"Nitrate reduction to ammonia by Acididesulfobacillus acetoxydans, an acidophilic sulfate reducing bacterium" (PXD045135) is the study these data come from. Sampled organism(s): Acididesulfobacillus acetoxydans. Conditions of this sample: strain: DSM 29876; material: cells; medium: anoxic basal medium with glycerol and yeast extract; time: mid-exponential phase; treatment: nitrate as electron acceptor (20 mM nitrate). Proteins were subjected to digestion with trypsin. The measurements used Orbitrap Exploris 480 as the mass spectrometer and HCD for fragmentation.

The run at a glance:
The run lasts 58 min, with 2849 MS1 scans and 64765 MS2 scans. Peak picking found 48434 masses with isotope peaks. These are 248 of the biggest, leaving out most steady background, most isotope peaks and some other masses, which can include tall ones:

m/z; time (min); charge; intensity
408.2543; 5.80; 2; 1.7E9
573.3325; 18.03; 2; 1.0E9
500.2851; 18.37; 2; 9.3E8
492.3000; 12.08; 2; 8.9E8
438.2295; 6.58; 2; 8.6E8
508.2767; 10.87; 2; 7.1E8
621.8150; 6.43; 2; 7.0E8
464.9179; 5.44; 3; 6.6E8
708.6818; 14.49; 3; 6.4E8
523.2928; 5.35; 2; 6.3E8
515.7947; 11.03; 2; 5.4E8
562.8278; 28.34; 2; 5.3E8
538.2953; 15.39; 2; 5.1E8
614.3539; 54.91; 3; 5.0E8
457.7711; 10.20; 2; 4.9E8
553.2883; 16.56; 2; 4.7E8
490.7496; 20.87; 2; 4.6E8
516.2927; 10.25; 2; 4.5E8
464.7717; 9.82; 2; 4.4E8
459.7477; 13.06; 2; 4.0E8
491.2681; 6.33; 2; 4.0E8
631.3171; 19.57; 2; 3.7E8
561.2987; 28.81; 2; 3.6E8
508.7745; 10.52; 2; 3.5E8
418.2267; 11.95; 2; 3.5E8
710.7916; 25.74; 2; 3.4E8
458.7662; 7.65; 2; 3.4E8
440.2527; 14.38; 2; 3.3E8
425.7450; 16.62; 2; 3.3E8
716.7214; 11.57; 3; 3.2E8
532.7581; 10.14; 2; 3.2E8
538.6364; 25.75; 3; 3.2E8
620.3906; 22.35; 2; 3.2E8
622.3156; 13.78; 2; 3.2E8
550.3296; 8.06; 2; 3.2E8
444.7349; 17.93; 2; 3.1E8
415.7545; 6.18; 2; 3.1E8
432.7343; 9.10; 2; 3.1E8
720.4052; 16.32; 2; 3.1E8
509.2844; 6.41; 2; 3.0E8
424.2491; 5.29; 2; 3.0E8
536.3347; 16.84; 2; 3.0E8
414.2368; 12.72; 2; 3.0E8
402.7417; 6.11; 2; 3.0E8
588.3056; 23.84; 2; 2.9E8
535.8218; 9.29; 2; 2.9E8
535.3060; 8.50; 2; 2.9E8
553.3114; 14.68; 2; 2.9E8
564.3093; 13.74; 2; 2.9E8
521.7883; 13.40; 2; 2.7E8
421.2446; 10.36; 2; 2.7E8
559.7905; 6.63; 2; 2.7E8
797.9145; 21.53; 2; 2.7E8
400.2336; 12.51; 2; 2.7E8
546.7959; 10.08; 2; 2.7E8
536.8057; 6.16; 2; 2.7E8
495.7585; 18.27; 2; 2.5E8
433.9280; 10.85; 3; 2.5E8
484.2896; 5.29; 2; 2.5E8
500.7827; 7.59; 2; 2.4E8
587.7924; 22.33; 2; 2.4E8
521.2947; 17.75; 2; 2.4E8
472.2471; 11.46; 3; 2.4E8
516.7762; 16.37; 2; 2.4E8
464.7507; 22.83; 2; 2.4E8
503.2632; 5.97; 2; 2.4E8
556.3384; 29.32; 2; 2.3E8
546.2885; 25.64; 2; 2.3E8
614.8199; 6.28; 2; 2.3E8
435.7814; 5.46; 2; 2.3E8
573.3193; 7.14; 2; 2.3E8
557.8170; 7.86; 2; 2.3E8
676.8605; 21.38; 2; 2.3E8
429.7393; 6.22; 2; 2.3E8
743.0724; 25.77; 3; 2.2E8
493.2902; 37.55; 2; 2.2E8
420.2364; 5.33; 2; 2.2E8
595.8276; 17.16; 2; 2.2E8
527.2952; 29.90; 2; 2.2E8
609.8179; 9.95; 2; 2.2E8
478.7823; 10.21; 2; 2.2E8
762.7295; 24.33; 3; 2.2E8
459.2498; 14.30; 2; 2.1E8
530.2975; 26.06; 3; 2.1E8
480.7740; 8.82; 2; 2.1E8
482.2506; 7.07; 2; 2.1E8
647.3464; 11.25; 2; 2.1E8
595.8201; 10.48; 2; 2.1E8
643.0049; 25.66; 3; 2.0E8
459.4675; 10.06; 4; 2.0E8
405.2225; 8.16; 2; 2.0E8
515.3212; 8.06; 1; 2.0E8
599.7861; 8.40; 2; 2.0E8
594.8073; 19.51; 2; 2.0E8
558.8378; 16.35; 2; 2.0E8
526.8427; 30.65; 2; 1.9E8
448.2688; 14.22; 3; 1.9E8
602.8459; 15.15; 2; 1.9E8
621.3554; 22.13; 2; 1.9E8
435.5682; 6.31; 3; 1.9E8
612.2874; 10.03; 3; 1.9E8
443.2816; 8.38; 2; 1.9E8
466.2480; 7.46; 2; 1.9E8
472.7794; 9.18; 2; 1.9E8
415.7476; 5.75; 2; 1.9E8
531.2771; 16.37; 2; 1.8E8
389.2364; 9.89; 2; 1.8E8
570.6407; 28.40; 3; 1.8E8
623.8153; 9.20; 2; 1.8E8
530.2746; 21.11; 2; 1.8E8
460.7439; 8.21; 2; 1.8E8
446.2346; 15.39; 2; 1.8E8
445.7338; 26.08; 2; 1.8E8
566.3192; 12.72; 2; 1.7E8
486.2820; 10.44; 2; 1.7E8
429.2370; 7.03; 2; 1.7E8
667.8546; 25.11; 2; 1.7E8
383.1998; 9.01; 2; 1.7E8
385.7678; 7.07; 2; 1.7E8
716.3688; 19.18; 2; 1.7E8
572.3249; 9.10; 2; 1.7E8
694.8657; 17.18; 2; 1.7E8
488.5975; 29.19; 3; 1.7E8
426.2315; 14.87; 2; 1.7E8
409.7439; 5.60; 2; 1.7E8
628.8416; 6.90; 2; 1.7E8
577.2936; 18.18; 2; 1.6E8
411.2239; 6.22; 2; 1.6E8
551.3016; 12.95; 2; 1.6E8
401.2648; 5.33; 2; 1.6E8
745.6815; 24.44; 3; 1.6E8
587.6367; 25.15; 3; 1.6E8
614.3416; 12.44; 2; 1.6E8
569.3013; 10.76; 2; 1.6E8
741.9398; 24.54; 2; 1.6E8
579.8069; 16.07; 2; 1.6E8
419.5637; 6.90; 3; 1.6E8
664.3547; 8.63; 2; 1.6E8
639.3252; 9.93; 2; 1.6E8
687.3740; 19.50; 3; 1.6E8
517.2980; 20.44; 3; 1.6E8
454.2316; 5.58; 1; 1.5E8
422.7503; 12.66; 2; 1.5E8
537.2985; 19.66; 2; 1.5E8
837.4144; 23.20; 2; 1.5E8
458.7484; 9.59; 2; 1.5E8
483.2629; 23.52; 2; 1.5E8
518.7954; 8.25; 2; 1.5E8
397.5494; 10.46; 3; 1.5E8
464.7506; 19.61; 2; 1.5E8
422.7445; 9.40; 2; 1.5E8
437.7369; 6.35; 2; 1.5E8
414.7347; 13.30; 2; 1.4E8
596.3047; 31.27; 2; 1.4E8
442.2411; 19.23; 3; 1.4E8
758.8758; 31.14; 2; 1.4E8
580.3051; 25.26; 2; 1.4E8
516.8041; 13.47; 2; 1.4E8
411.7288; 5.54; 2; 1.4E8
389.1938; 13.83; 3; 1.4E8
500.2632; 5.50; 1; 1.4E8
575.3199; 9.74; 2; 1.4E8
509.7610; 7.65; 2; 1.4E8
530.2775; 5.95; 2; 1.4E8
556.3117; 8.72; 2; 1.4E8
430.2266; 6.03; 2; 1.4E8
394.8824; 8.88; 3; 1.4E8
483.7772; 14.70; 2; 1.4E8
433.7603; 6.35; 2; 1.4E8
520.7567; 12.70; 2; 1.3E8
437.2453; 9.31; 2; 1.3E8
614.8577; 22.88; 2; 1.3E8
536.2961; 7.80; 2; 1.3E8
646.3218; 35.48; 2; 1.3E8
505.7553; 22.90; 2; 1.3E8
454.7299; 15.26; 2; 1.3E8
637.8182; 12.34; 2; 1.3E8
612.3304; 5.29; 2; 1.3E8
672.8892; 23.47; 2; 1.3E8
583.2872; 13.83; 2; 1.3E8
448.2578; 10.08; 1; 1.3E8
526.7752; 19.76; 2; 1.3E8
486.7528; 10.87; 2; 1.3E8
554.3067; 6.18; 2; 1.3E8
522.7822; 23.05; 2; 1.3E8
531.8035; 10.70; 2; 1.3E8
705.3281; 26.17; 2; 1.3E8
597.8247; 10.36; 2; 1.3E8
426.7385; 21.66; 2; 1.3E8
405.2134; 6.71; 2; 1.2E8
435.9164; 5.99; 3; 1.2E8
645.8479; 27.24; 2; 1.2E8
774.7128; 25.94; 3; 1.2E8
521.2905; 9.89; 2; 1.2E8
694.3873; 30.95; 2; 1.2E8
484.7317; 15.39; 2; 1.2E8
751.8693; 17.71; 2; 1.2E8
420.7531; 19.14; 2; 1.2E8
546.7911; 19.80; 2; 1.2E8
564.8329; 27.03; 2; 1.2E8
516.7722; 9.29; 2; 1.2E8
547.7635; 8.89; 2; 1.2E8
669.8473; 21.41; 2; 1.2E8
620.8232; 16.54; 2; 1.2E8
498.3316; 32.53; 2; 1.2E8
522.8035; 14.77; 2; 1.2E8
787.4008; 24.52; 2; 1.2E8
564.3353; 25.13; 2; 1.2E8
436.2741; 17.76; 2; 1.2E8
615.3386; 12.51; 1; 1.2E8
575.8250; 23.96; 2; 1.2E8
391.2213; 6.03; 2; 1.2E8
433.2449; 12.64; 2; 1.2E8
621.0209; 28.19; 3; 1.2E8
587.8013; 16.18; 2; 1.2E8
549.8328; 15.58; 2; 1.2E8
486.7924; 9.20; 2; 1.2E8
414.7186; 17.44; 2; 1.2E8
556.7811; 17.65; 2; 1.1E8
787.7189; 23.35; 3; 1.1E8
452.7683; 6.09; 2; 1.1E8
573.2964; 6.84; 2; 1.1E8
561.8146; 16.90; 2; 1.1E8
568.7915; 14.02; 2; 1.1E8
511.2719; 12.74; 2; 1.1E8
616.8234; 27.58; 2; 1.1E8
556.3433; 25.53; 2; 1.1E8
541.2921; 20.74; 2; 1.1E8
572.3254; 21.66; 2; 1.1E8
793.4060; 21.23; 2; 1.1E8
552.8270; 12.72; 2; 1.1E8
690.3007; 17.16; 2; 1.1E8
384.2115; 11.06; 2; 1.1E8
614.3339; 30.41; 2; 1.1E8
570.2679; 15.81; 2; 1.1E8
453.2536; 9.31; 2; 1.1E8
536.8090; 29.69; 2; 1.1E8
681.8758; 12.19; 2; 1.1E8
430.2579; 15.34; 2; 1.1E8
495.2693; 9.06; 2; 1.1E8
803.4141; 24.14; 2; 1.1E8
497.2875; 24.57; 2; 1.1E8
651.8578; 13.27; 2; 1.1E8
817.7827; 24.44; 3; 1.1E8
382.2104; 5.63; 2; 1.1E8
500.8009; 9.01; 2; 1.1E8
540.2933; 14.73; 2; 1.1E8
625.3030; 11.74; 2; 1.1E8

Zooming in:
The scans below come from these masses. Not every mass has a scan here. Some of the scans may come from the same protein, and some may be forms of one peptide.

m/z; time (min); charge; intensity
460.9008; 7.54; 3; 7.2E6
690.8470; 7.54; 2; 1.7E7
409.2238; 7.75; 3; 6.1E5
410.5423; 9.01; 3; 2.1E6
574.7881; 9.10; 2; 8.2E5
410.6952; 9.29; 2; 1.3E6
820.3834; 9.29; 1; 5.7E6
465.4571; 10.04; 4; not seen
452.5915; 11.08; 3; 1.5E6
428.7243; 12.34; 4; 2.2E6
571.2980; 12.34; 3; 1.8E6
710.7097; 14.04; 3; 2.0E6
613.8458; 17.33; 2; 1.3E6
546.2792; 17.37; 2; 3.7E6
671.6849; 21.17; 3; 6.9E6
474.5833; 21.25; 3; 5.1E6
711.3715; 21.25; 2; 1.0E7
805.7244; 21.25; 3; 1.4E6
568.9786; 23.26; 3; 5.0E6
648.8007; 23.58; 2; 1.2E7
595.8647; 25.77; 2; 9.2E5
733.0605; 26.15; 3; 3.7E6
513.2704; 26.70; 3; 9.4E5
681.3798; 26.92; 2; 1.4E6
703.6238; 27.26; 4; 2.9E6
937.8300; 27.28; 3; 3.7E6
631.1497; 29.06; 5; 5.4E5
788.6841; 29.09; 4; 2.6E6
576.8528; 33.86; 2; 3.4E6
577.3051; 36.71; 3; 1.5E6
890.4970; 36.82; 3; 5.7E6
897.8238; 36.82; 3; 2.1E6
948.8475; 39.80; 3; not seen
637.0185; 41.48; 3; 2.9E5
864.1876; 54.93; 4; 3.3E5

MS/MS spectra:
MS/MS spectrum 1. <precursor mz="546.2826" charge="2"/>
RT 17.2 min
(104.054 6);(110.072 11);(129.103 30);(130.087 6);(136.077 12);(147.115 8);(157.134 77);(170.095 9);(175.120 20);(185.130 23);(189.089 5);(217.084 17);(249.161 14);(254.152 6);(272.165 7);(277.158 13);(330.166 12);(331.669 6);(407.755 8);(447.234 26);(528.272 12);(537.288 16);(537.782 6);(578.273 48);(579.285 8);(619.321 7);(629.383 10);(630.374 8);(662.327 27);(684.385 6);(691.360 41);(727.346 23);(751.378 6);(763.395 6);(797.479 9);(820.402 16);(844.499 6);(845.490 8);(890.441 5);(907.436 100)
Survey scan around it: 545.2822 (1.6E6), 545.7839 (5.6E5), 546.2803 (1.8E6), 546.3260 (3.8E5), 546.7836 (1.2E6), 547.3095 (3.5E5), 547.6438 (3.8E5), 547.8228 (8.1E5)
Leading candidate: AISELMTNGR
Chance of being right: 99%
Other contenders: n/a
Peak annotations:
104.054	immonium M
157.134	a2
175.120	y1
185.130	b2
189.089	int(SE-CO)
217.084	int(SE)
254.152	b3-H2O
272.165	b3
330.166	int(ISE)
447.234	y4
578.273	y5
691.360	y6
820.402	y7
907.436	y8

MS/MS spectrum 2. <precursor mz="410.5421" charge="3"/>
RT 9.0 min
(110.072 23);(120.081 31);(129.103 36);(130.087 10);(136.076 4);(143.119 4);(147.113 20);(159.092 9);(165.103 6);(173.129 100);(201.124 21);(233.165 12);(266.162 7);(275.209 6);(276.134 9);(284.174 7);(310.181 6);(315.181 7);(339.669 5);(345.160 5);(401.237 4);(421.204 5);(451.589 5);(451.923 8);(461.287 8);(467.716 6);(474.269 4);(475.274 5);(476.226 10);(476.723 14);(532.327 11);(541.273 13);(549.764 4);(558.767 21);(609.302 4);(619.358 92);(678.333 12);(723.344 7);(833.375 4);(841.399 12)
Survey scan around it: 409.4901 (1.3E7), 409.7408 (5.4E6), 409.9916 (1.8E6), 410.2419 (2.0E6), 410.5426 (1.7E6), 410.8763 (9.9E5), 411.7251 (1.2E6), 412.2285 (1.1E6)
Leading candidate: LFQYHGAEHK
Chance of being right: 99%
Other contenders: n/a
Peak annotations:
110.072	immonium H
120.081	immonium F
129.103	y1-H2O
130.087	y1-NH3
136.076	immonium Y
147.113	y1
233.165	a2
266.162	y2-H2O
284.174	y2
339.669	y6 2+
421.204	y7 2+
476.226	y8-H2O 2+
476.723	y8-NH3 2+
541.273	y5
549.764	y9-H2O 2+
558.767	y9 2+
678.333	y6
841.399	y7

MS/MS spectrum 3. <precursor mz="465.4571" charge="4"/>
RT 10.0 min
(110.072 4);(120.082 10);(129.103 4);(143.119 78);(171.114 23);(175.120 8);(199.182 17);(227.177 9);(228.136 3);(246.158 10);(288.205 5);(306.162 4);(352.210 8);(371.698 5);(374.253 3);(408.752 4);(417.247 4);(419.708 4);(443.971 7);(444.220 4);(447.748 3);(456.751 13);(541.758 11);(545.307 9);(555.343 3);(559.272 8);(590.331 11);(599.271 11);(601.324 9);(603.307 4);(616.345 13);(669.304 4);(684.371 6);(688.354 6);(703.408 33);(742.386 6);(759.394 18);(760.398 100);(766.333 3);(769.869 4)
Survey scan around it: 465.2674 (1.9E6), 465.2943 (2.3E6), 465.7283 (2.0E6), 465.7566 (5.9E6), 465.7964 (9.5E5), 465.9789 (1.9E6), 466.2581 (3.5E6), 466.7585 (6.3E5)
Leading candidate: none found

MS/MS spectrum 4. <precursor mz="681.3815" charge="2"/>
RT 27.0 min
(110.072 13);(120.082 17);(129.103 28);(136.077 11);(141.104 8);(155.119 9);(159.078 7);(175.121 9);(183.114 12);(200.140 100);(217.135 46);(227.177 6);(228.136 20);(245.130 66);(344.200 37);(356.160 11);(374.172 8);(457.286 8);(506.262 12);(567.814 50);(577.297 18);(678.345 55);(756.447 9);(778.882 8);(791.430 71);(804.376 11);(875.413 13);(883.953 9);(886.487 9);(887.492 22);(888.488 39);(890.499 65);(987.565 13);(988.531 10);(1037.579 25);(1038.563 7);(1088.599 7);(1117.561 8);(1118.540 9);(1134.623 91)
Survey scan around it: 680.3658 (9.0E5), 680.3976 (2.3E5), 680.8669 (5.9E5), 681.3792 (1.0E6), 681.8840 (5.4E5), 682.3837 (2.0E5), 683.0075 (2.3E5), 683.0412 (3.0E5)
Leading candidate: NIPFVITAANSSK
Chance of being right: 99%
Other contenders: n/a
Peak annotations:
120.082	immonium F
129.103	y1-H2O
200.140	a2
217.135	int(PF-CO)
228.136	b2
245.130	int(PF)
344.200	int(PFV)
457.286	int(IPFV)
506.262	y5
567.814	y11 2+
577.297	y6
678.345	y7
791.430	y8
890.499	y9
1134.623	y11

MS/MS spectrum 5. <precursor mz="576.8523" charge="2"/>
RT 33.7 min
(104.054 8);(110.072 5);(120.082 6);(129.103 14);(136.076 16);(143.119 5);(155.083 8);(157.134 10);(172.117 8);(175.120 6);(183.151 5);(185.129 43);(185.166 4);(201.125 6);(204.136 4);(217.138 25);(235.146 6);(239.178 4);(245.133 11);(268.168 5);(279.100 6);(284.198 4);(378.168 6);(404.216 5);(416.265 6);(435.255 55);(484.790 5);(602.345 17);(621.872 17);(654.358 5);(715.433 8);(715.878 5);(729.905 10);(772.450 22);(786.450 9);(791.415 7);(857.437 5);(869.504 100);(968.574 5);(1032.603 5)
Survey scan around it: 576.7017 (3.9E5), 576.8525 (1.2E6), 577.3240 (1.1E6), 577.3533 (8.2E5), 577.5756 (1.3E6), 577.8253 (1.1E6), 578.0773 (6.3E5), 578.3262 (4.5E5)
Leading candidate: LAVPGLWLQR
Chance of being right: 99%
Other contenders: n/a
Peak annotations:
155.083	int(PG)
157.134	a2
175.120	y1
185.129	b2
268.168	int(AVP)
284.198	b3
416.265	y3
435.255	y7 2+
484.790	y8 2+
602.345	y4
715.433	y5
772.450	y6
869.504	y7
968.574	y8
Further peaks fit a co-eluting peptide: MLVYDIISEPIKIHHLAEGK, 4+, precursor 577.32. Ions: y2 204.136, b2 245.133, y4 404.216, y6 654.358, y7 791.415, y9 1032.603

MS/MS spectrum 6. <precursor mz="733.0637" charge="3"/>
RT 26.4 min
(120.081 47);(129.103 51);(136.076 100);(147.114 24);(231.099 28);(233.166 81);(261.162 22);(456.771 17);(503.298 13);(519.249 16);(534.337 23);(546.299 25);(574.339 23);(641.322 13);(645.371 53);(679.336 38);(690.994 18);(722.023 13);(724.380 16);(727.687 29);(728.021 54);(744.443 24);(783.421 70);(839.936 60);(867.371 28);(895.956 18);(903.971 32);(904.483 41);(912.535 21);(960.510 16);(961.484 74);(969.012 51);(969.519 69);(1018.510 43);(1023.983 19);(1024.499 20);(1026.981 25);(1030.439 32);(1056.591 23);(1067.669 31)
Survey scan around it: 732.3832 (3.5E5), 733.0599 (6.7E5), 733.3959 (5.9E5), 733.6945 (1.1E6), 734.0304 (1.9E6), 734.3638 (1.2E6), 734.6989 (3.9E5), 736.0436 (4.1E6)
Leading candidate: FIEEIGYYDPTKRPEVLK
Chance of being right: 90%
Other contenders: n/a
Peak annotations:
120.081	immonium F
129.103	y1-H2O
136.076	immonium Y
147.114	y1
233.166	a2
261.162	b2
519.249	b4
534.337	y9 2+
783.421	y13 2+
904.483	y15 2+
969.012	y16 2+
969.519	y16 2+ isotope
1067.669	y9
Further peaks fit a co-eluting peptide: MGHPESEVYLSGPAVAAASAVR, 3+, precursor 733.70. Ions: y5 503.298, y6 574.339, y7 645.371, y8 744.443, b8 867.371, y10 912.535, b9 1030.439, y12 1056.591

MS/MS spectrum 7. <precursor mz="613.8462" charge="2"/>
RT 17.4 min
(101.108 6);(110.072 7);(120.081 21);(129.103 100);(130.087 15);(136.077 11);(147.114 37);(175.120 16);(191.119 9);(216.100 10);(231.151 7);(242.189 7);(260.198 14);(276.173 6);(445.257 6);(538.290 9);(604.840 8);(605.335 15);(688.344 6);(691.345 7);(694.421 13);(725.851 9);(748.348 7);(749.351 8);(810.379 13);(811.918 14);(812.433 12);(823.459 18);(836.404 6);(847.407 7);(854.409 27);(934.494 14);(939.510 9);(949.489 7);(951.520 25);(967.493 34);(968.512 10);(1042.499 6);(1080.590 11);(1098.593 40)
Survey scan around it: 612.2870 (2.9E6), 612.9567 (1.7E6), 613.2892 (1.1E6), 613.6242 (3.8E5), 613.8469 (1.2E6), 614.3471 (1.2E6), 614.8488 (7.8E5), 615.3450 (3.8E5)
Leading candidate: KFQEGTYLIK
Chance of being right: 99%
Other contenders: n/a
Peak annotations:
101.108	a1
120.081	immonium F
129.103	y1-H2O
130.087	y1-NH3
136.077	immonium Y
147.114	y1
242.189	y2-H2O
260.198	y2
276.173	b2
604.840	p-H2O 2+
605.335	p-NH3 2+
691.345	b6
694.421	y6
823.459	y7
836.404	b7-H2O
854.409	b7
934.494	y8-NH3
949.489	b8-H2O
951.520	y8
967.493	b8
1080.590	b9
1098.593	y9

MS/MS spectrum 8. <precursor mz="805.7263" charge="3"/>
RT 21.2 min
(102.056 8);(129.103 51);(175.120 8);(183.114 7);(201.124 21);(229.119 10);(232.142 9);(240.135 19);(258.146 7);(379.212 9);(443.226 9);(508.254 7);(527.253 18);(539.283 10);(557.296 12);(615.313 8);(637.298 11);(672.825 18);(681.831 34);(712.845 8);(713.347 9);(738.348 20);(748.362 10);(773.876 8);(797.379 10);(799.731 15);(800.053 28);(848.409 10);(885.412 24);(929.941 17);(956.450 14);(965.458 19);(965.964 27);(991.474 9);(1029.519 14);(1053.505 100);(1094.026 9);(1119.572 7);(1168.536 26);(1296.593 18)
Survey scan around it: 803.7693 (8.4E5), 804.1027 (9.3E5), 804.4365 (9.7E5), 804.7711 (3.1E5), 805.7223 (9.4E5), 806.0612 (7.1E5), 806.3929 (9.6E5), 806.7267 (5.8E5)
Leading candidate: EVEKAYAEAKQDPAFTEEFGR
Chance of being right: 99%
Other contenders: n/a
Peak annotations:
102.056	a1
175.120	y1
201.124	a2
229.119	b2
232.142	y2
240.135	int(EK-H2O)
258.146	int(EK)
379.212	y3
443.226	int(AKQD)
508.254	y4
527.253	y9 2+
539.283	b5-H2O
557.296	b5
615.313	b11-H2O 2+
637.298	y5
672.825	b12-H2O 2+
681.831	b12 2+
712.845	y12 2+
713.347	y12 2+ isotope
738.348	y6
748.362	y13 2+
799.731	p-H2O 3+
800.053	p-NH3 3+
848.409	y15 2+
885.412	y7
929.941	y16 2+
956.450	y8
965.458	y17 2+
965.964	y17 2+ isotope
991.474	b9
1029.519	y18 2+
1053.505	y9
1094.026	y19 2+
1119.572	b10
1168.536	y10
1296.593	y11

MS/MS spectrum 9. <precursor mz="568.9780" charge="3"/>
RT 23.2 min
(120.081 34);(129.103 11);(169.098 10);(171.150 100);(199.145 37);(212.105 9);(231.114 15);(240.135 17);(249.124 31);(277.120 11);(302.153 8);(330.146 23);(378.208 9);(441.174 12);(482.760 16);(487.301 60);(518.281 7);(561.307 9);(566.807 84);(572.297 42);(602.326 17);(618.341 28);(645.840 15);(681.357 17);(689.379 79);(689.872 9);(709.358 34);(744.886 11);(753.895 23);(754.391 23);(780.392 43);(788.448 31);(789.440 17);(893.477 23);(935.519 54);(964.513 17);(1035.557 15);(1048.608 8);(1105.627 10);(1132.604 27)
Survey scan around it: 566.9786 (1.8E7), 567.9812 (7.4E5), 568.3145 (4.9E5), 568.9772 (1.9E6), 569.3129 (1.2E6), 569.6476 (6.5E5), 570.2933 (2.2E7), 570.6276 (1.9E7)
Leading candidate: VVEGTNGLFVAMPSRK
Chance of being right: 99%
Other contenders: n/a
Peak annotations:
120.081	immonium F
129.103	y1-H2O
171.150	a2
199.145	b2
302.153	int(VAM)
487.301	y4
618.341	y5
689.379	y6
744.886	y14-H2O 2+
753.895	y14 2+
754.391	y14 2+ isotope
788.448	y7
935.519	y8
1048.608	y9
1105.627	y10

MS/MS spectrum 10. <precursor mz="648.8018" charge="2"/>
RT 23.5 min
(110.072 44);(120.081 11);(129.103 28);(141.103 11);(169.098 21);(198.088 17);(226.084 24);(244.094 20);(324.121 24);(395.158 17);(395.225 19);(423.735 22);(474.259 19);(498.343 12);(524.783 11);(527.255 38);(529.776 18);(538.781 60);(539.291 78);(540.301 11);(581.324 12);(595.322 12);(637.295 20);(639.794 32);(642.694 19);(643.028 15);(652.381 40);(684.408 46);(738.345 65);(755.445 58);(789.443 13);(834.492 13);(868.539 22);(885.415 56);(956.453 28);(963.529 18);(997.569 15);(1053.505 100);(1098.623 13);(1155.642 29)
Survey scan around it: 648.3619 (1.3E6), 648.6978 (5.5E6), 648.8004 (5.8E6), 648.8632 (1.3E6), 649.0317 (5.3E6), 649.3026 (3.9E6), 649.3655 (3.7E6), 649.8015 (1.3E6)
Relative to scan 8, this peptide measures about 1118.57 Da lighter. Shared peaks include scan 8's y5, y6, y7, y8, y9 and y9 2+.
Leading candidate: QDPAFTEEFGR
Chance of being right: 99%
Other contenders: n/a
Peak annotations:
120.081	immonium F
226.084	b2-H2O
244.094	b2
324.121	b3-NH3
395.158	b4-NH3
527.255	y9 2+
637.295	y5
639.794	p-H2O 2+
738.345	y6
885.415	y7
956.453	y8
1053.505	y9
Further peaks fit a co-eluting peptide: VRPADLHGTEIAGEIIPR, 3+, precursor 648.70. Ions: y4 498.343, b6 652.381, y6 684.408, y7 755.445, b7 789.443, y9 997.569, y10 1098.623, y11 1155.642

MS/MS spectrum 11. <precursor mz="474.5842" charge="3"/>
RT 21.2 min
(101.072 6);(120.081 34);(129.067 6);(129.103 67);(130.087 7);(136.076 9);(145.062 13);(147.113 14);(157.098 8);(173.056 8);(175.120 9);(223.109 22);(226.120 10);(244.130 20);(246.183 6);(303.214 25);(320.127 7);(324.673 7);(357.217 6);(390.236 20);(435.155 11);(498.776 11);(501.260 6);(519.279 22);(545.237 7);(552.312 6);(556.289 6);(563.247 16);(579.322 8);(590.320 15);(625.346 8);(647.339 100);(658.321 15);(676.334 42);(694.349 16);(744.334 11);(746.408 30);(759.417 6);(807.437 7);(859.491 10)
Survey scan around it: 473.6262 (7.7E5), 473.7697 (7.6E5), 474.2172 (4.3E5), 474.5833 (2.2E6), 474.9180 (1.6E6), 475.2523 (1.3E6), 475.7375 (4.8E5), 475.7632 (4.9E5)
Leading candidate: DGFDKIVGAESGVK
Chance of being right: 99%
Other contenders: n/a
Peak annotations:
101.072	int(GA-CO)
120.081	immonium F
129.067	int(GA)
129.103	y1-H2O
130.087	y1-NH3
145.062	a2
147.113	y1
157.098	int(VG)
173.056	b2
244.130	int(DK)
246.183	y2
320.127	b3
357.217	int(DKI)
390.236	y4
435.155	b4
519.279	y5
545.237	b5-H2O
563.247	b5
590.320	y6
625.346	y12 2+
647.339	y7
658.321	b6-H2O
676.334	b6
746.408	y8
859.491	y9

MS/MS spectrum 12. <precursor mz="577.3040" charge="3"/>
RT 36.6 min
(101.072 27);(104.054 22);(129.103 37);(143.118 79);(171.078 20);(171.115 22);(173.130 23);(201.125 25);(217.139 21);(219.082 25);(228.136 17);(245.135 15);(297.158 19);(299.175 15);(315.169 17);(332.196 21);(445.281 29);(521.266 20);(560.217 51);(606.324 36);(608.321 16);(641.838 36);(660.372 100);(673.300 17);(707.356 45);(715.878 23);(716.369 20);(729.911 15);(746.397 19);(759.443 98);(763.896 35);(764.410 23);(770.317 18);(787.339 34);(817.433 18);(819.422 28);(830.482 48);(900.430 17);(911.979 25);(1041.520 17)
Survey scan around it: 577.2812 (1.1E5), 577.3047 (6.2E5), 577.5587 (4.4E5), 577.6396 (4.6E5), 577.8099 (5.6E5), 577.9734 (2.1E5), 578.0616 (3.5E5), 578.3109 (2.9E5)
Leading candidate: DMQNAINLAVSQINAK
Chance of being right: 99%
Other contenders: n/a
Peak annotations:
101.072	immonium Q
104.054	immonium M
129.103	y1-H2O
143.118	int(AV-CO)
171.115	int(AV)
201.125	y2-NH3
219.082	a2
228.136	int(IN)
299.175	int(NAI)
315.169	y3-NH3
332.196	y3
445.281	y4
560.217	b5
660.372	y6
673.300	b6
759.443	y7
770.317	b7-NH3
787.339	b7
830.482	y8
900.430	b8

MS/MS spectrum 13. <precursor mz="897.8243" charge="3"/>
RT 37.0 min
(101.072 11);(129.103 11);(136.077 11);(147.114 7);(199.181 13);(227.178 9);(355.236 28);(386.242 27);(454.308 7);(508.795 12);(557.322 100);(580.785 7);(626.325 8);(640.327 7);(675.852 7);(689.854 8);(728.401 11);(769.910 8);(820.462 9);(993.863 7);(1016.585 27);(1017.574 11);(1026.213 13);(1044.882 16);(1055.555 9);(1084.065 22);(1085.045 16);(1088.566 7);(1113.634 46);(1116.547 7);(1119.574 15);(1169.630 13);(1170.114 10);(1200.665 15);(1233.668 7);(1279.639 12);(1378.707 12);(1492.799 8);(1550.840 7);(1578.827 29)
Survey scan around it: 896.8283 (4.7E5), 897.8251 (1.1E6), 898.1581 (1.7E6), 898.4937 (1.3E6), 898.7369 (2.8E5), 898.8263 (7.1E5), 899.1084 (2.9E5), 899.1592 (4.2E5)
Leading candidate: LIQVAGPAGEGTYVLSPPVASYLPAAK with a sodium ion in place of a proton (+21.982 Da); the site is not settled
Chance of being right: 90%
Other contenders: n/a
Peak annotations:
101.072	immonium Q
129.103	y1-H2O
136.077	immonium Y
147.114	y1
199.181	a2
227.178	b2
355.236	b3
386.242	y4
454.308	b4
508.795	y10 2+
557.322	y11 2+
820.462	y8
1016.585	y10
1055.555	y21 2+
1084.065	y22 2+
1113.634	y11
1119.574	y23 2+
1200.665	y12
1279.639	b13
1378.707	b14
1550.840	a16
1578.827	b16

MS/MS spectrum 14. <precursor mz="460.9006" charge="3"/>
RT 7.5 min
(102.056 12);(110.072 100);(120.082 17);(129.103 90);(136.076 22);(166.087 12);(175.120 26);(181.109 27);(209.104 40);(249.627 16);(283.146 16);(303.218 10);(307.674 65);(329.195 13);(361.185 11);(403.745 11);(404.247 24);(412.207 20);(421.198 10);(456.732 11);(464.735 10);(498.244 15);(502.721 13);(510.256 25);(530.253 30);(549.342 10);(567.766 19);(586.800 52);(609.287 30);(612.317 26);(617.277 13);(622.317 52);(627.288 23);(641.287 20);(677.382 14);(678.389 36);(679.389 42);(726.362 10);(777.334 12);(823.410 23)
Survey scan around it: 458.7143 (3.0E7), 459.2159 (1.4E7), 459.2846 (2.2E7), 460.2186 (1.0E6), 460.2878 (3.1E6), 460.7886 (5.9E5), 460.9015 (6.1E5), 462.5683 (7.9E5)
Leading candidate: HALMAAGDERPGR
Chance of being right: 99%
Other contenders: n/a
Peak annotations:
102.056	immonium E
110.072	immonium H
175.120	y1
181.109	a2
209.104	b2
307.674	y5 2+
329.195	y3
464.735	y9 2+
530.253	y10 2+
586.800	y11 2+
622.317	y12 2+

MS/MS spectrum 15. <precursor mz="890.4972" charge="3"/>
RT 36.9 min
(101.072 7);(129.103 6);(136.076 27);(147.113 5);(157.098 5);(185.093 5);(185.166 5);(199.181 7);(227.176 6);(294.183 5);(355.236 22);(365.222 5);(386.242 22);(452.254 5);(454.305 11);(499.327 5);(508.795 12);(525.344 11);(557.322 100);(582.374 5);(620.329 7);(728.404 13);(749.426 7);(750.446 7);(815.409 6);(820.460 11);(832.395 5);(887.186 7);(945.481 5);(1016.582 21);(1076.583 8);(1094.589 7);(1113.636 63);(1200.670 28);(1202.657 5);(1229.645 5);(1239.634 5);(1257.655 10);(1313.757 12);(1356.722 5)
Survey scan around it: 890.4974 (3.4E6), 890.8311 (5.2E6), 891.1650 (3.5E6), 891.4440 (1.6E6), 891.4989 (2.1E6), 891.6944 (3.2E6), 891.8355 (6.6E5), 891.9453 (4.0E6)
Relative to scan 13, this peptide measures about 21.98 Da lighter. The peaks in common include scan 13's y1, y4, y8, y10, y10 2+, y11, y11 2+ and y12. Shifted by that mass: scan 13's b13 to 1257.655, b14 to 1356.722.
Leading candidate: LIQVAGPAGEGTYVLSPPVASYLPAAK
Chance of being right: 99%
Other contenders: n/a
Peak annotations:
101.072	immonium Q
129.103	y1-H2O
136.076	immonium Y
147.113	y1
157.098	int(SP-CO)
185.093	int(SP)
199.181	a2
227.176	b2
294.183	int(PPV)
355.236	b3
365.222	int(PPVA)
386.242	y4
452.254	int(PPVAS)
454.305	b4
499.327	y5
508.795	y10 2+
525.344	b5
557.322	y11 2+
749.426	y7
820.460	y8
1016.582	y10
1076.583	b12-H2O
1094.589	b12
1113.636	y11
1200.670	y12
1239.634	b13-H2O
1257.655	b13
1313.757	y13
1356.722	b14

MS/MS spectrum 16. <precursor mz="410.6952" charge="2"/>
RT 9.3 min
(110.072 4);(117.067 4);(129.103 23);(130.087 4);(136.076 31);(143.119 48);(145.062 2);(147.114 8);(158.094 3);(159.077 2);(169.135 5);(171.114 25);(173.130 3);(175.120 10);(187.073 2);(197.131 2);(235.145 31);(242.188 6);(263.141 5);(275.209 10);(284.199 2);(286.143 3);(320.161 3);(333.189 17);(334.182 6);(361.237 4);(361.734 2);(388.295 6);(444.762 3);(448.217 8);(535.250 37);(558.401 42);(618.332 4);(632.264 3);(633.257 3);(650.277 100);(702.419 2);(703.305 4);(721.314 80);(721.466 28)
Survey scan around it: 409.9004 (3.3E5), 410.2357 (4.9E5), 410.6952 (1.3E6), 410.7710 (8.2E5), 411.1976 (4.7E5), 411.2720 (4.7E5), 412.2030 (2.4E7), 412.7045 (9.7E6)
Leading candidate: VADSDSAR
Chance of being right: 99%
Other contenders: n/a
Peak annotations:
143.119	a2
158.094	y1-NH3
159.077	int(SA)
171.114	b2
175.120	y1
187.073	int(AD)
286.143	b3
333.189	y3
448.217	y4
535.250	y5
632.264	y6-H2O
650.277	y6
703.305	y7-H2O
721.314	y7

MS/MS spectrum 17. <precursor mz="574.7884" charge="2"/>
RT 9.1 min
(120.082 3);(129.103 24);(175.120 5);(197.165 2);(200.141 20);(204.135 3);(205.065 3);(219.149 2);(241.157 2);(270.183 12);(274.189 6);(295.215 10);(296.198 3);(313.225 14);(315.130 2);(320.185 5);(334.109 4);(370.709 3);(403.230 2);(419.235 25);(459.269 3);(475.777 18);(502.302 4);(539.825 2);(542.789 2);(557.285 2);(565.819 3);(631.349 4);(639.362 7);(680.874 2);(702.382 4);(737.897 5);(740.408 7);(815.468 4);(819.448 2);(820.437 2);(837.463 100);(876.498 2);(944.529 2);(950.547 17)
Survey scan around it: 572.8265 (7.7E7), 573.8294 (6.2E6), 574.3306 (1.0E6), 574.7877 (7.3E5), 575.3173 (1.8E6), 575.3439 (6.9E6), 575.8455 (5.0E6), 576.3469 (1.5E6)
Leading candidate: M(+15.99)GELAGQEAVK
Chance of being right: 90%
Other contenders: n/a
Peak annotations:
129.103	y1-H2O
205.065	b2
334.109	b3
542.789	p-CH4SO 2+
631.349	y6
702.382	y7
815.468	y8
Further peaks fit a co-eluting peptide: AKLPTHVEVR, 2+, precursor 575.34. Ions: y1 175.120, b2 200.141, y2 274.189, b3 313.225, y3 403.230, y4 502.302, y5 639.362, y6 740.408, y7 837.463, b8 876.498, y8 950.547

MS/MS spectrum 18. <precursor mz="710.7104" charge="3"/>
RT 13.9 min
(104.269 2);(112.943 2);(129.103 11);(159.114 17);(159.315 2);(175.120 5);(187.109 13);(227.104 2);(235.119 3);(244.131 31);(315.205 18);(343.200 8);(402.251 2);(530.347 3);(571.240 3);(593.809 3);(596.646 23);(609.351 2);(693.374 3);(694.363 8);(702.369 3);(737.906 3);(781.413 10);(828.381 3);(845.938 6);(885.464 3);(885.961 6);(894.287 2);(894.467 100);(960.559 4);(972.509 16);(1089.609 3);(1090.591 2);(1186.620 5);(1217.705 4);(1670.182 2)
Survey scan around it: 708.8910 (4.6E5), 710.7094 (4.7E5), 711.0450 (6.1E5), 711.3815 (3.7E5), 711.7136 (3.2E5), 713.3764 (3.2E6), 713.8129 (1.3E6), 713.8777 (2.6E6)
Leading candidate: SVGVPESAGEKESLTEKGGLR
Chance of being right: 99%
Other contenders: n/a
Peak annotations:
159.114	a2
175.120	y1
187.109	b2
227.104	int(PE)
244.131	b3
315.205	a4
343.200	b4
402.251	y4
530.347	y5
571.240	int(PESAGE)
609.351	y11 2+
693.374	y13-H2O 2+
702.369	y13 2+
737.906	y14 2+
781.413	y15 2+
845.938	y16 2+
885.464	y17-H2O 2+
885.961	y17-NH3 2+
894.467	y17 2+
960.559	y9
972.509	y19 2+
1089.609	y10
1217.705	y11

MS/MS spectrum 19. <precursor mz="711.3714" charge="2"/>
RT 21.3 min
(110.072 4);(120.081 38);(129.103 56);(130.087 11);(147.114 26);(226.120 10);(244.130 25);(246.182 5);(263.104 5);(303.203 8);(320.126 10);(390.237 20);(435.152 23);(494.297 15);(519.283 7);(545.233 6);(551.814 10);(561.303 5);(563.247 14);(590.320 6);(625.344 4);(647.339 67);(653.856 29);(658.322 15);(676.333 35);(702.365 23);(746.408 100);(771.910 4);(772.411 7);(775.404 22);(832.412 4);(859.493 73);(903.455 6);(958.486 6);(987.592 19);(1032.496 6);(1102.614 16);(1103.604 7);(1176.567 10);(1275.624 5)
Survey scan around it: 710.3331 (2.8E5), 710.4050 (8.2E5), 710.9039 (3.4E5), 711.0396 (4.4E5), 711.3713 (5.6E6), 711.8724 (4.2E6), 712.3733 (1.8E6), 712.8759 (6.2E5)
Same neutral mass as scan 11, in a different charge state and at about the same time. The peaks in common include that scan's y2, y4, y5, y6, y7, y8, y9 and y12 2+.
Leading candidate: DGFDKIVGAESGVK
Chance of being right: 99%
Other contenders: n/a
Peak annotations:
120.081	immonium F
129.103	y1-H2O
130.087	y1-NH3
147.114	y1
244.130	int(DK)
246.182	y2
263.104	int(FD)
303.203	y3
320.126	b3
390.237	y4
435.152	b4
494.297	y10 2+
519.283	y5
545.233	b5-H2O
551.814	y11 2+
563.247	b5
590.320	y6
625.344	y12 2+
647.339	y7
653.856	y13 2+
658.322	b6-H2O
676.333	b6
702.365	p-H2O 2+
746.408	y8
775.404	b7
832.412	b8
859.493	y9
903.455	b9
987.592	y10
1032.496	b10
1102.614	y11
1176.567	b12
1275.624	b13

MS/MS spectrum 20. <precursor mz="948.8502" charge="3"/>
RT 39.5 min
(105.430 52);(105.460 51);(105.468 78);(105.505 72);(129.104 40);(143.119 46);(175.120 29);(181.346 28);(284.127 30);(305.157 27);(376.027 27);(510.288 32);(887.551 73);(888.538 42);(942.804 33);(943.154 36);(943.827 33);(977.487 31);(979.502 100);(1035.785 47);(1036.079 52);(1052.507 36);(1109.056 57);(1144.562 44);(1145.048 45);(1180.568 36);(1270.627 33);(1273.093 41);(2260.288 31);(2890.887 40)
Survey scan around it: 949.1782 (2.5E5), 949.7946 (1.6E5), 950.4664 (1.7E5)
Leading candidate: no confident match

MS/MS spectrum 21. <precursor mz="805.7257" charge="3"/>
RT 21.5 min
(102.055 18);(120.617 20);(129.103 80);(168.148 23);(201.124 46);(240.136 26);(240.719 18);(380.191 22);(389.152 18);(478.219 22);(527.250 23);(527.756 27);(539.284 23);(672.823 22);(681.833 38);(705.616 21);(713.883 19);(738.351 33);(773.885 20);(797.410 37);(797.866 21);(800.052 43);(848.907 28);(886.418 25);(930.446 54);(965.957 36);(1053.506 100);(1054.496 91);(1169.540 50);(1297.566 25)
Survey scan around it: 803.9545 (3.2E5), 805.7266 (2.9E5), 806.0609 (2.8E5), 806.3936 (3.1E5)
The same precursor as scan 8 and at about the same time. The peaks in common include that scan's b12 2+, y6, y9 and y9 2+.
Leading candidate: EVEKAYAEAKQDPAFTEEFGR
Chance of being right: 60%
Other contenders: other (confidence 40%)
Peak annotations:
102.055	a1
201.124	a2
527.250	y9 2+
527.756	y9 2+ isotope
539.284	b5-H2O
672.823	b12-H2O 2+
681.833	b12 2+
738.351	y6
800.052	p-NH3 3+
1053.506	y9

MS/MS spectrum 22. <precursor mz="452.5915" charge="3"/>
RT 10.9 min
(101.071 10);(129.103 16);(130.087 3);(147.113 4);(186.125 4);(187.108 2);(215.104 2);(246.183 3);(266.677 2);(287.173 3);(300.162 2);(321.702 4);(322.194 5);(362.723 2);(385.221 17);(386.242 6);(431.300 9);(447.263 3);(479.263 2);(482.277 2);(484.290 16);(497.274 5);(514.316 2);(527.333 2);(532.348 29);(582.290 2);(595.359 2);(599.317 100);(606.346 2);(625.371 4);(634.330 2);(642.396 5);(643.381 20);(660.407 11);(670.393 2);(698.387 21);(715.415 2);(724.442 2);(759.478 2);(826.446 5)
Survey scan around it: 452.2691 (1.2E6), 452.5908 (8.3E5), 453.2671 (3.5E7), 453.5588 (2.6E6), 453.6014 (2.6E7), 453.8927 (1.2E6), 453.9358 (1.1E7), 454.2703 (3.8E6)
Leading candidate: RPEVLKIDEEK
Chance of being right: 90%
Other contenders: n/a
Peak annotations:
129.103	y1-H2O
130.087	y1-NH3
147.113	y1
482.277	b4
595.359	b5
Further peaks fit a co-eluting peptide: RIDVDVQTGKVK, 3+, precursor 453.27. Ions: y2 246.183, b3 385.221, y4 431.300, b4 484.290, y5 532.348, b5 599.317, y6 660.407, b6 698.387, b7 826.446

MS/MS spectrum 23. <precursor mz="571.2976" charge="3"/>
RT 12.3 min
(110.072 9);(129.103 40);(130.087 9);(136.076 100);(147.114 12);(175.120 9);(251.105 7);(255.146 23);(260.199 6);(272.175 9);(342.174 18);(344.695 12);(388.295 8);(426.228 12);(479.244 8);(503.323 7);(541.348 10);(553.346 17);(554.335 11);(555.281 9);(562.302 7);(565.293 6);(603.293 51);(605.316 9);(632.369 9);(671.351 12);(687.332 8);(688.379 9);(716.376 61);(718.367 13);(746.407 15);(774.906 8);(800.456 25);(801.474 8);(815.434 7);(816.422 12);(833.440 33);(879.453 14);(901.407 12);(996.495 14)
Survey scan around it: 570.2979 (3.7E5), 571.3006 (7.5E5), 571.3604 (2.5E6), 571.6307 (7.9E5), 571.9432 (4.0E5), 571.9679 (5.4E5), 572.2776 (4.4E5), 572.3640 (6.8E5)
Leading candidate: YGRPEIYSNEDKIK
Chance of being right: 99%
Other contenders: n/a
Peak annotations:
129.103	y1-H2O
130.087	y1-NH3
136.076	immonium Y
147.114	y1
251.105	int(YS)
260.199	y2
388.295	y3
503.323	y4
565.293	p-H2O 3+
603.293	b5
632.369	y5
688.379	a6
716.376	b6
746.407	y6
774.906	y13 2+
815.434	y7-H2O
816.422	y7-NH3
833.440	y7
996.495	y8

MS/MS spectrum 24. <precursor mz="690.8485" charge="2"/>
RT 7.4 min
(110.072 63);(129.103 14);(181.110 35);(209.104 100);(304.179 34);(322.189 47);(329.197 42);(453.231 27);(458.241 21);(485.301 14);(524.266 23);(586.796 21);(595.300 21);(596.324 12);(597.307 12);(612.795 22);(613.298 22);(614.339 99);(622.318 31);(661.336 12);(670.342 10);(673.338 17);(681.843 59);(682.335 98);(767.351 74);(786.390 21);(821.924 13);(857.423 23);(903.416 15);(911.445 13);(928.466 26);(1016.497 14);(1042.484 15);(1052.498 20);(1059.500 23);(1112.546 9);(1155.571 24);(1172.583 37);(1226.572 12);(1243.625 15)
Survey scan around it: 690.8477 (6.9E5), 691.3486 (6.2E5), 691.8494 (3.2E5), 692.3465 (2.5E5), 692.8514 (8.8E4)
The same neutral mass as scan 14, at another charge and at about the same time. Shared peaks include that scan's b2, y3, y11 2+ and y12 2+.
Leading candidate: HALMAAGDERPGR
Chance of being right: 99%
Other contenders: n/a
Peak annotations:
110.072	immonium H
181.110	a2
209.104	b2
304.179	b3-H2O
322.189	b3
329.197	y3
453.231	b4
485.301	y4
524.266	b5
586.796	y11 2+
595.300	b6
596.324	y5-H2O
597.307	y5-NH3
614.339	y5
622.318	y12 2+
681.843	p-H2O 2+
682.335	p-NH3 2+
767.351	b8
786.390	y7
857.423	y8
911.445	y9-NH3
928.466	y9
1042.484	y10-NH3
1052.498	b10
1059.500	y10
1155.571	y11-NH3
1172.583	y11
1243.625	y12

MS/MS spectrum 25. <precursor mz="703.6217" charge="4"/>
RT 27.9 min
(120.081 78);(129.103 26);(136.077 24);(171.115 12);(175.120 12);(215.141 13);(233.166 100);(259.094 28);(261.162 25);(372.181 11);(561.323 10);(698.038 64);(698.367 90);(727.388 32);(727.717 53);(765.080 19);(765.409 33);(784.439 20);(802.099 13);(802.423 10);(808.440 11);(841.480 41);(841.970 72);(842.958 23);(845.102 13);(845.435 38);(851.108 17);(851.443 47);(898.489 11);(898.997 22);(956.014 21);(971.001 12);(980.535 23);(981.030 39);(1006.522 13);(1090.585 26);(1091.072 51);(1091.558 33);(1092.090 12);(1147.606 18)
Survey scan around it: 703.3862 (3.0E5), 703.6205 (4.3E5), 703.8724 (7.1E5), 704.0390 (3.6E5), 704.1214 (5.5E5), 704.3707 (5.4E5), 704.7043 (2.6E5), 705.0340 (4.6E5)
Relative to scan 6, this peptide measures about 614.29 Da heavier. Shared peaks include scan 6's b2. Moved by the same mass, divided by the ion's charge: scan 6's y9 2+ to 841.480 (y14 2+ here), y13 2+ to 1090.585 (y18 2+ here).
Leading candidate: FIEEIGYYDPTKRPEVLKIDEEK
Chance of being right: 90%
Other contenders: n/a
Peak annotations:
120.081	immonium F
129.103	y1-H2O
136.077	immonium Y
233.166	a2
261.162	b2
372.181	int(IEE)
561.323	y14 3+
727.388	y18 3+
727.717	y18 3+ isotope
765.080	y19 3+
765.409	y19 3+ isotope
784.439	y13-NH3 2+
841.480	y14 2+
851.108	y21 3+
851.443	y21 3+ isotope
898.997	y15 2+
980.535	y16 2+
981.030	y16 2+ isotope
1090.585	y18 2+

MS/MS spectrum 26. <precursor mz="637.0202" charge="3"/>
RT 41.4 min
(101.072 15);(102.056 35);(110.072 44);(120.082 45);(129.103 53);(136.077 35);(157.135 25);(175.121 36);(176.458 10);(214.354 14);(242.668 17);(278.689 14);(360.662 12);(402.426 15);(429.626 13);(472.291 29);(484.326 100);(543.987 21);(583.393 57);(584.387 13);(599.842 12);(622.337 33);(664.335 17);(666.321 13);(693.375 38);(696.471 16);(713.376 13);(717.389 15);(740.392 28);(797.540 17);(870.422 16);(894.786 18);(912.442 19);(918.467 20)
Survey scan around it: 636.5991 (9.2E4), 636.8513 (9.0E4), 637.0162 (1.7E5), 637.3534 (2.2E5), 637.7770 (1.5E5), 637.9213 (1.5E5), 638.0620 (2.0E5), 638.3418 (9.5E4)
Leading candidate: FGPYGGAYVAETLVPVLR
Chance of being right: 90%
Other contenders: n/a
Peak annotations:
102.056	immonium E
120.082	immonium F
136.077	immonium Y
175.121	y1
242.668	y4 2+
484.326	y4
583.393	y5
696.471	y6
797.540	y7
912.442	b9

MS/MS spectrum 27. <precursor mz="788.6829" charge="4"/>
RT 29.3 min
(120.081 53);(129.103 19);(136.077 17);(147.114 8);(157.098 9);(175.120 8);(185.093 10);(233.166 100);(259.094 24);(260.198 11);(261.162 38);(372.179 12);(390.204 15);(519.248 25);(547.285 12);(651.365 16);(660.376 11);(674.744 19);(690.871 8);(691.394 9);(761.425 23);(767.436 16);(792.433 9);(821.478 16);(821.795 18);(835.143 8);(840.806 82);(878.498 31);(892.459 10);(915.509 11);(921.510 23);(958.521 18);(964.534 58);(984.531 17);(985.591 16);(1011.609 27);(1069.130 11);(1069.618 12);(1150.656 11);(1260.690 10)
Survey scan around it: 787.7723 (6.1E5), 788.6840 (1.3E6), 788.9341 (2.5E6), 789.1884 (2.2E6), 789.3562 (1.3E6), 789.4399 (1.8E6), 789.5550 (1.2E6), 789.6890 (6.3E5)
Relative to scan 25, the neutral mass is about 340.24 Da heavier. Recurring here: scan 25's b2. Moved by the same mass, divided by the ion's charge: that scan's y14 2+ to 1011.609 (y17 2+ here), y14 3+ to 674.744 (y17 3+ here), y15 2+ to 1069.130 (y18 2+ here), y16 2+ to 1150.656 (y19 2+ here), y18 2+ to 1260.690 (y21 2+ here).
Leading candidate: FIEEIGYYDPTKRPEVLKIDEEKVLK
Chance of being right: 90%
Other contenders: n/a
Peak annotations:
120.081	immonium F
129.103	y1-H2O
136.077	immonium Y
147.114	y1
233.166	a2
259.094	int(EE)
260.198	y2
261.162	b2
372.179	int(IEE)
390.204	b3
519.248	b4
674.744	y17 3+
767.436	y19 3+
821.795	y20 3+
840.806	y21 3+
878.498	y22 3+
921.510	y23 3+
964.534	y24 3+
1011.609	y17 2+
1069.130	y18 2+
1150.656	y19 2+
1260.690	y21 2+

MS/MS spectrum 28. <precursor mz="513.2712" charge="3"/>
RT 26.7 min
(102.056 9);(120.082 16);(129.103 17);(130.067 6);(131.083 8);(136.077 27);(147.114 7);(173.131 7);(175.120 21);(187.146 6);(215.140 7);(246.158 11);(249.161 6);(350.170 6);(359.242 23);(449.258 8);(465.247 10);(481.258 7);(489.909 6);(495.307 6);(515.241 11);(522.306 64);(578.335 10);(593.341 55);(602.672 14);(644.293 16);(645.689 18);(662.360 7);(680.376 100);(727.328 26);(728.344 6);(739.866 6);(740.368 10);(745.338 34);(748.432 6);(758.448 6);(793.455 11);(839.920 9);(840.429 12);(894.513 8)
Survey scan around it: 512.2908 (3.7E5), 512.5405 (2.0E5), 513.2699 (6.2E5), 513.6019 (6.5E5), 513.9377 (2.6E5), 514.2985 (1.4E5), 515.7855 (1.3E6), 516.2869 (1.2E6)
Leading candidate: GDKDVETLSAYLAR
Chance of being right: 99%
Other contenders: n/a
Peak annotations:
102.056	immonium E
136.077	immonium Y
175.120	y1
187.146	int(TL-CO)
215.140	int(TL)
246.158	y2
359.242	y3
515.241	b5
522.306	y4
593.341	y5
644.293	b6
662.360	y6-H2O
680.376	y6
727.328	b7-H2O
745.338	b7
793.455	y7
894.513	y8

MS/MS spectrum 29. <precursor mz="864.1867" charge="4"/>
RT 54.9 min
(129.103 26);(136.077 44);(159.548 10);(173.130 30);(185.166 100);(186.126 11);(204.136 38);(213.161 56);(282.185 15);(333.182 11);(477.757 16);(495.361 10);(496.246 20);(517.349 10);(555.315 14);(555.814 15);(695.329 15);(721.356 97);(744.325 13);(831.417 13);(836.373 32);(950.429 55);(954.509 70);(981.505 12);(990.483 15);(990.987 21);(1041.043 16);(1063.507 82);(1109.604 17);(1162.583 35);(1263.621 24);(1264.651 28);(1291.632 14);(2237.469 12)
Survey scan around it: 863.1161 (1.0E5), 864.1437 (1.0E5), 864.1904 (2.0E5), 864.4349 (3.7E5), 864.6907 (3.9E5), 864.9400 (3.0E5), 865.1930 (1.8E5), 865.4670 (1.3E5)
Leading candidate: IVSIDGLTEDIKAIMDGYANATVLNDPQYEGK
Chance of being right: 90%
Other contenders: n/a
Peak annotations:
129.103	y1-H2O
136.077	immonium Y
185.166	a2
186.126	y2-H2O
204.136	y2
213.161	b2
282.185	b3-H2O
333.182	y3
496.246	y4
721.356	y6
836.373	y7
950.429	y8
1063.507	y9
1162.583	y10
1263.621	y11

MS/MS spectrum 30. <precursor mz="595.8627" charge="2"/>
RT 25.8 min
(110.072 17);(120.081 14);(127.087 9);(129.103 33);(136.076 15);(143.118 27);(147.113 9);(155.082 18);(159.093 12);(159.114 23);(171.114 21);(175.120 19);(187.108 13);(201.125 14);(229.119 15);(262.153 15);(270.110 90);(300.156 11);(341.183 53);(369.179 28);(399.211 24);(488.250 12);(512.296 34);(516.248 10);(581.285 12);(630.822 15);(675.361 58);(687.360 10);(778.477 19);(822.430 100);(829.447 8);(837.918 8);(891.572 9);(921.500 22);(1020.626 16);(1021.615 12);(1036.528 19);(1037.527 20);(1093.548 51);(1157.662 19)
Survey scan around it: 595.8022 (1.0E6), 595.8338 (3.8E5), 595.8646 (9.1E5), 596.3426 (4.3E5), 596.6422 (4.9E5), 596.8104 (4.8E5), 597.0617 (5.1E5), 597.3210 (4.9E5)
Leading candidate: AVELFKSLGVK
Chance of being right: 90%
Other contenders: n/a
Peak annotations:
120.081	immonium F
129.103	y1-H2O
143.118	a2
147.113	y1
171.114	b2
300.156	b3
778.477	y7
891.572	y8
1020.626	y9

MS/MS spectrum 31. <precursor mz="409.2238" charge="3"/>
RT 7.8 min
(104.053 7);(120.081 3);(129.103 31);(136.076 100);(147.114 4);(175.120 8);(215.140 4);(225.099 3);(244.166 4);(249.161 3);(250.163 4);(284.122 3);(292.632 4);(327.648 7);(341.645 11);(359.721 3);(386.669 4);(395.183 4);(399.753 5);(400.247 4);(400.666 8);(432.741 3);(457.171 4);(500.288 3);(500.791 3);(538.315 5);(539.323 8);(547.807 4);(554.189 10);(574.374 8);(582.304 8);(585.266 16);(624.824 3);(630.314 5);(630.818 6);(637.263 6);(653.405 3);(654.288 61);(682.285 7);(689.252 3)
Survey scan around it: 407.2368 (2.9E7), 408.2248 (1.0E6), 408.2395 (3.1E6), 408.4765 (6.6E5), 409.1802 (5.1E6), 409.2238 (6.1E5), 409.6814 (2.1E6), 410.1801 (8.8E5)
Leading candidate: MGAKKQPFYR
Chance of being right: 90%
Other contenders: n/a
Peak annotations:
104.053	immonium M
120.081	immonium F
136.076	immonium Y
175.120	y1
547.807	y9 2+
582.304	y4

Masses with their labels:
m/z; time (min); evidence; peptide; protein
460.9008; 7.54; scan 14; HALMAAGDERPGR; trpB
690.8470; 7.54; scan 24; HALMAAGDERPGR; trpB
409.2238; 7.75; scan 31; MGAKKQPFYR; rpsP
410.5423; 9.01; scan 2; LFQYHGAEHK; PF07136 protein (A0A8S0XUU5)
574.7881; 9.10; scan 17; M(+15.99)GELAGQEAVK; D-ribose-binding protein (A0A8S0W7J6)
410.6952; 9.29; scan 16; VADSDSAR; rpsP
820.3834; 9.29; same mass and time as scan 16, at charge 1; VADSDSAR; rpsP
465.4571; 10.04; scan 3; unknown; -
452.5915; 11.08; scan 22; RPEVLKIDEEK; rpsP
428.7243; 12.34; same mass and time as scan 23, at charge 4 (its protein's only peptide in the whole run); YGRPEIYSNEDKIK; Endonuclease, Uma2 (Restriction endonuclease fold) (A0A8S0XAX1) (rests on one peptide)
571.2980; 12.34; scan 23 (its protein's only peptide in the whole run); YGRPEIYSNEDKIK; Endonuclease, Uma2 (Restriction endonuclease fold) (A0A8S0XAX1) (rests on one peptide)
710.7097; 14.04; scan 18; SVGVPESAGEKESLTEKGGLR; trpB
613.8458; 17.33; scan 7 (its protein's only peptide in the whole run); KFQEGTYLIK; Plasmid pRiA4b ORF-3 protein (A0A8S0W806) (rests on one peptide)
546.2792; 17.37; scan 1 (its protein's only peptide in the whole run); AISELMTNGR; AsnC-type helix-turn-helix domain protein (A0A8S0W9R3) (rests on one peptide)
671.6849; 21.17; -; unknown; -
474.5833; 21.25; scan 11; DGFDKIVGAESGVK; D-ribose-binding protein (A0A8S0W7J6)
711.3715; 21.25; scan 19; DGFDKIVGAESGVK; D-ribose-binding protein (A0A8S0W7J6)
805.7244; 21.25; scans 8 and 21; EVEKAYAEAKQDPAFTEEFGR; trpB
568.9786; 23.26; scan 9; VVEGTNGLFVAMPSRK; spoVG
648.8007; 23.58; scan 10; QDPAFTEEFGR; trpB
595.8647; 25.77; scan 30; AVELFKSLGVK; Leu/Ile/Val-binding protein family signature (A0A8S0XWE0)
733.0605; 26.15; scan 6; FIEEIGYYDPTKRPEVLK; rpsP
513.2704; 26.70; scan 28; GDKDVETLSAYLAR; trpB
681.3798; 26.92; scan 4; NIPFVITAANSSK; Leu/Ile/Val-binding protein family signature (A0A8S0XWE0)
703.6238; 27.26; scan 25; FIEEIGYYDPTKRPEVLKIDEEK; rpsP
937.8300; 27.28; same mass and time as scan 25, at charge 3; FIEEIGYYDPTKRPEVLKIDEEK; rpsP
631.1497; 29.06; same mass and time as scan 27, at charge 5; FIEEIGYYDPTKRPEVLKIDEEKVLK; rpsP
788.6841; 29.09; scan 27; FIEEIGYYDPTKRPEVLKIDEEKVLK; rpsP
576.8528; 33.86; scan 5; LAVPGLWLQR; PF07136 protein (A0A8S0XUU5)
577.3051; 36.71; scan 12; DMQNAINLAVSQINAK; Leu/Ile/Val-binding protein family signature (A0A8S0XWE0)
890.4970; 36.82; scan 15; LIQVAGPAGEGTYVLSPPVASYLPAAK; Leu/Ile/Val-binding protein family signature (A0A8S0XWE0)
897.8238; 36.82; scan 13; LIQVAGPAGEGTYVLSPPVASYLPAAK + a sodium ion in place of a proton (+21.982 Da) (site open); Leu/Ile/Val-binding protein family signature (A0A8S0XWE0)
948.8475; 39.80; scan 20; unknown; -
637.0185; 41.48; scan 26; FGPYGGAYVAETLVPVLR; trpB
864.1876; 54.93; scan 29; IVSIDGLTEDIKAIMDGYANATVLNDPQYEGK; D-ribose-binding protein (A0A8S0W7J6)

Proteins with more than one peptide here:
- Scans 2 and 5: 2 peptides of PF07136 protein (DEACI_0374, A0A8S0XUU5). These scans cover residues 142-151 and 238-247 of its 276 residues.
- Scans 4, 12, 13, 15 and 30: 4 peptides of Leu/Ile/Val-binding protein family signature (DEACI_1620, A0A8S0XWE0). These scans cover residues 62-77, 134-146, 169-179 and 273-299 of its 386 residues.
- Scans 6, 16, 22, 25, 27 and 31: 6 peptides of Small ribosomal subunit protein bS16 (rpsP, A0A8S0Y430). These scans cover residues 10-19, 22-29 and 33-58 of its 87 residues.
- Scans 8, 10, 14, 18, 24, 26 and 28: 6 peptides of Tryptophan synthase beta chain (trpB, A0A8S0VXM0). These scans cover residues 6-26, 39-90 and 423-436 of its 441 residues. Scan 21 may belong here too.
- Scans 11, 17, 19 and 29: 3 peptides of D-ribose-binding protein (DEACI_0955, A0A8S0W7J6). These scans cover residues 153-163, 192-205 and 262-293 of its 342 residues.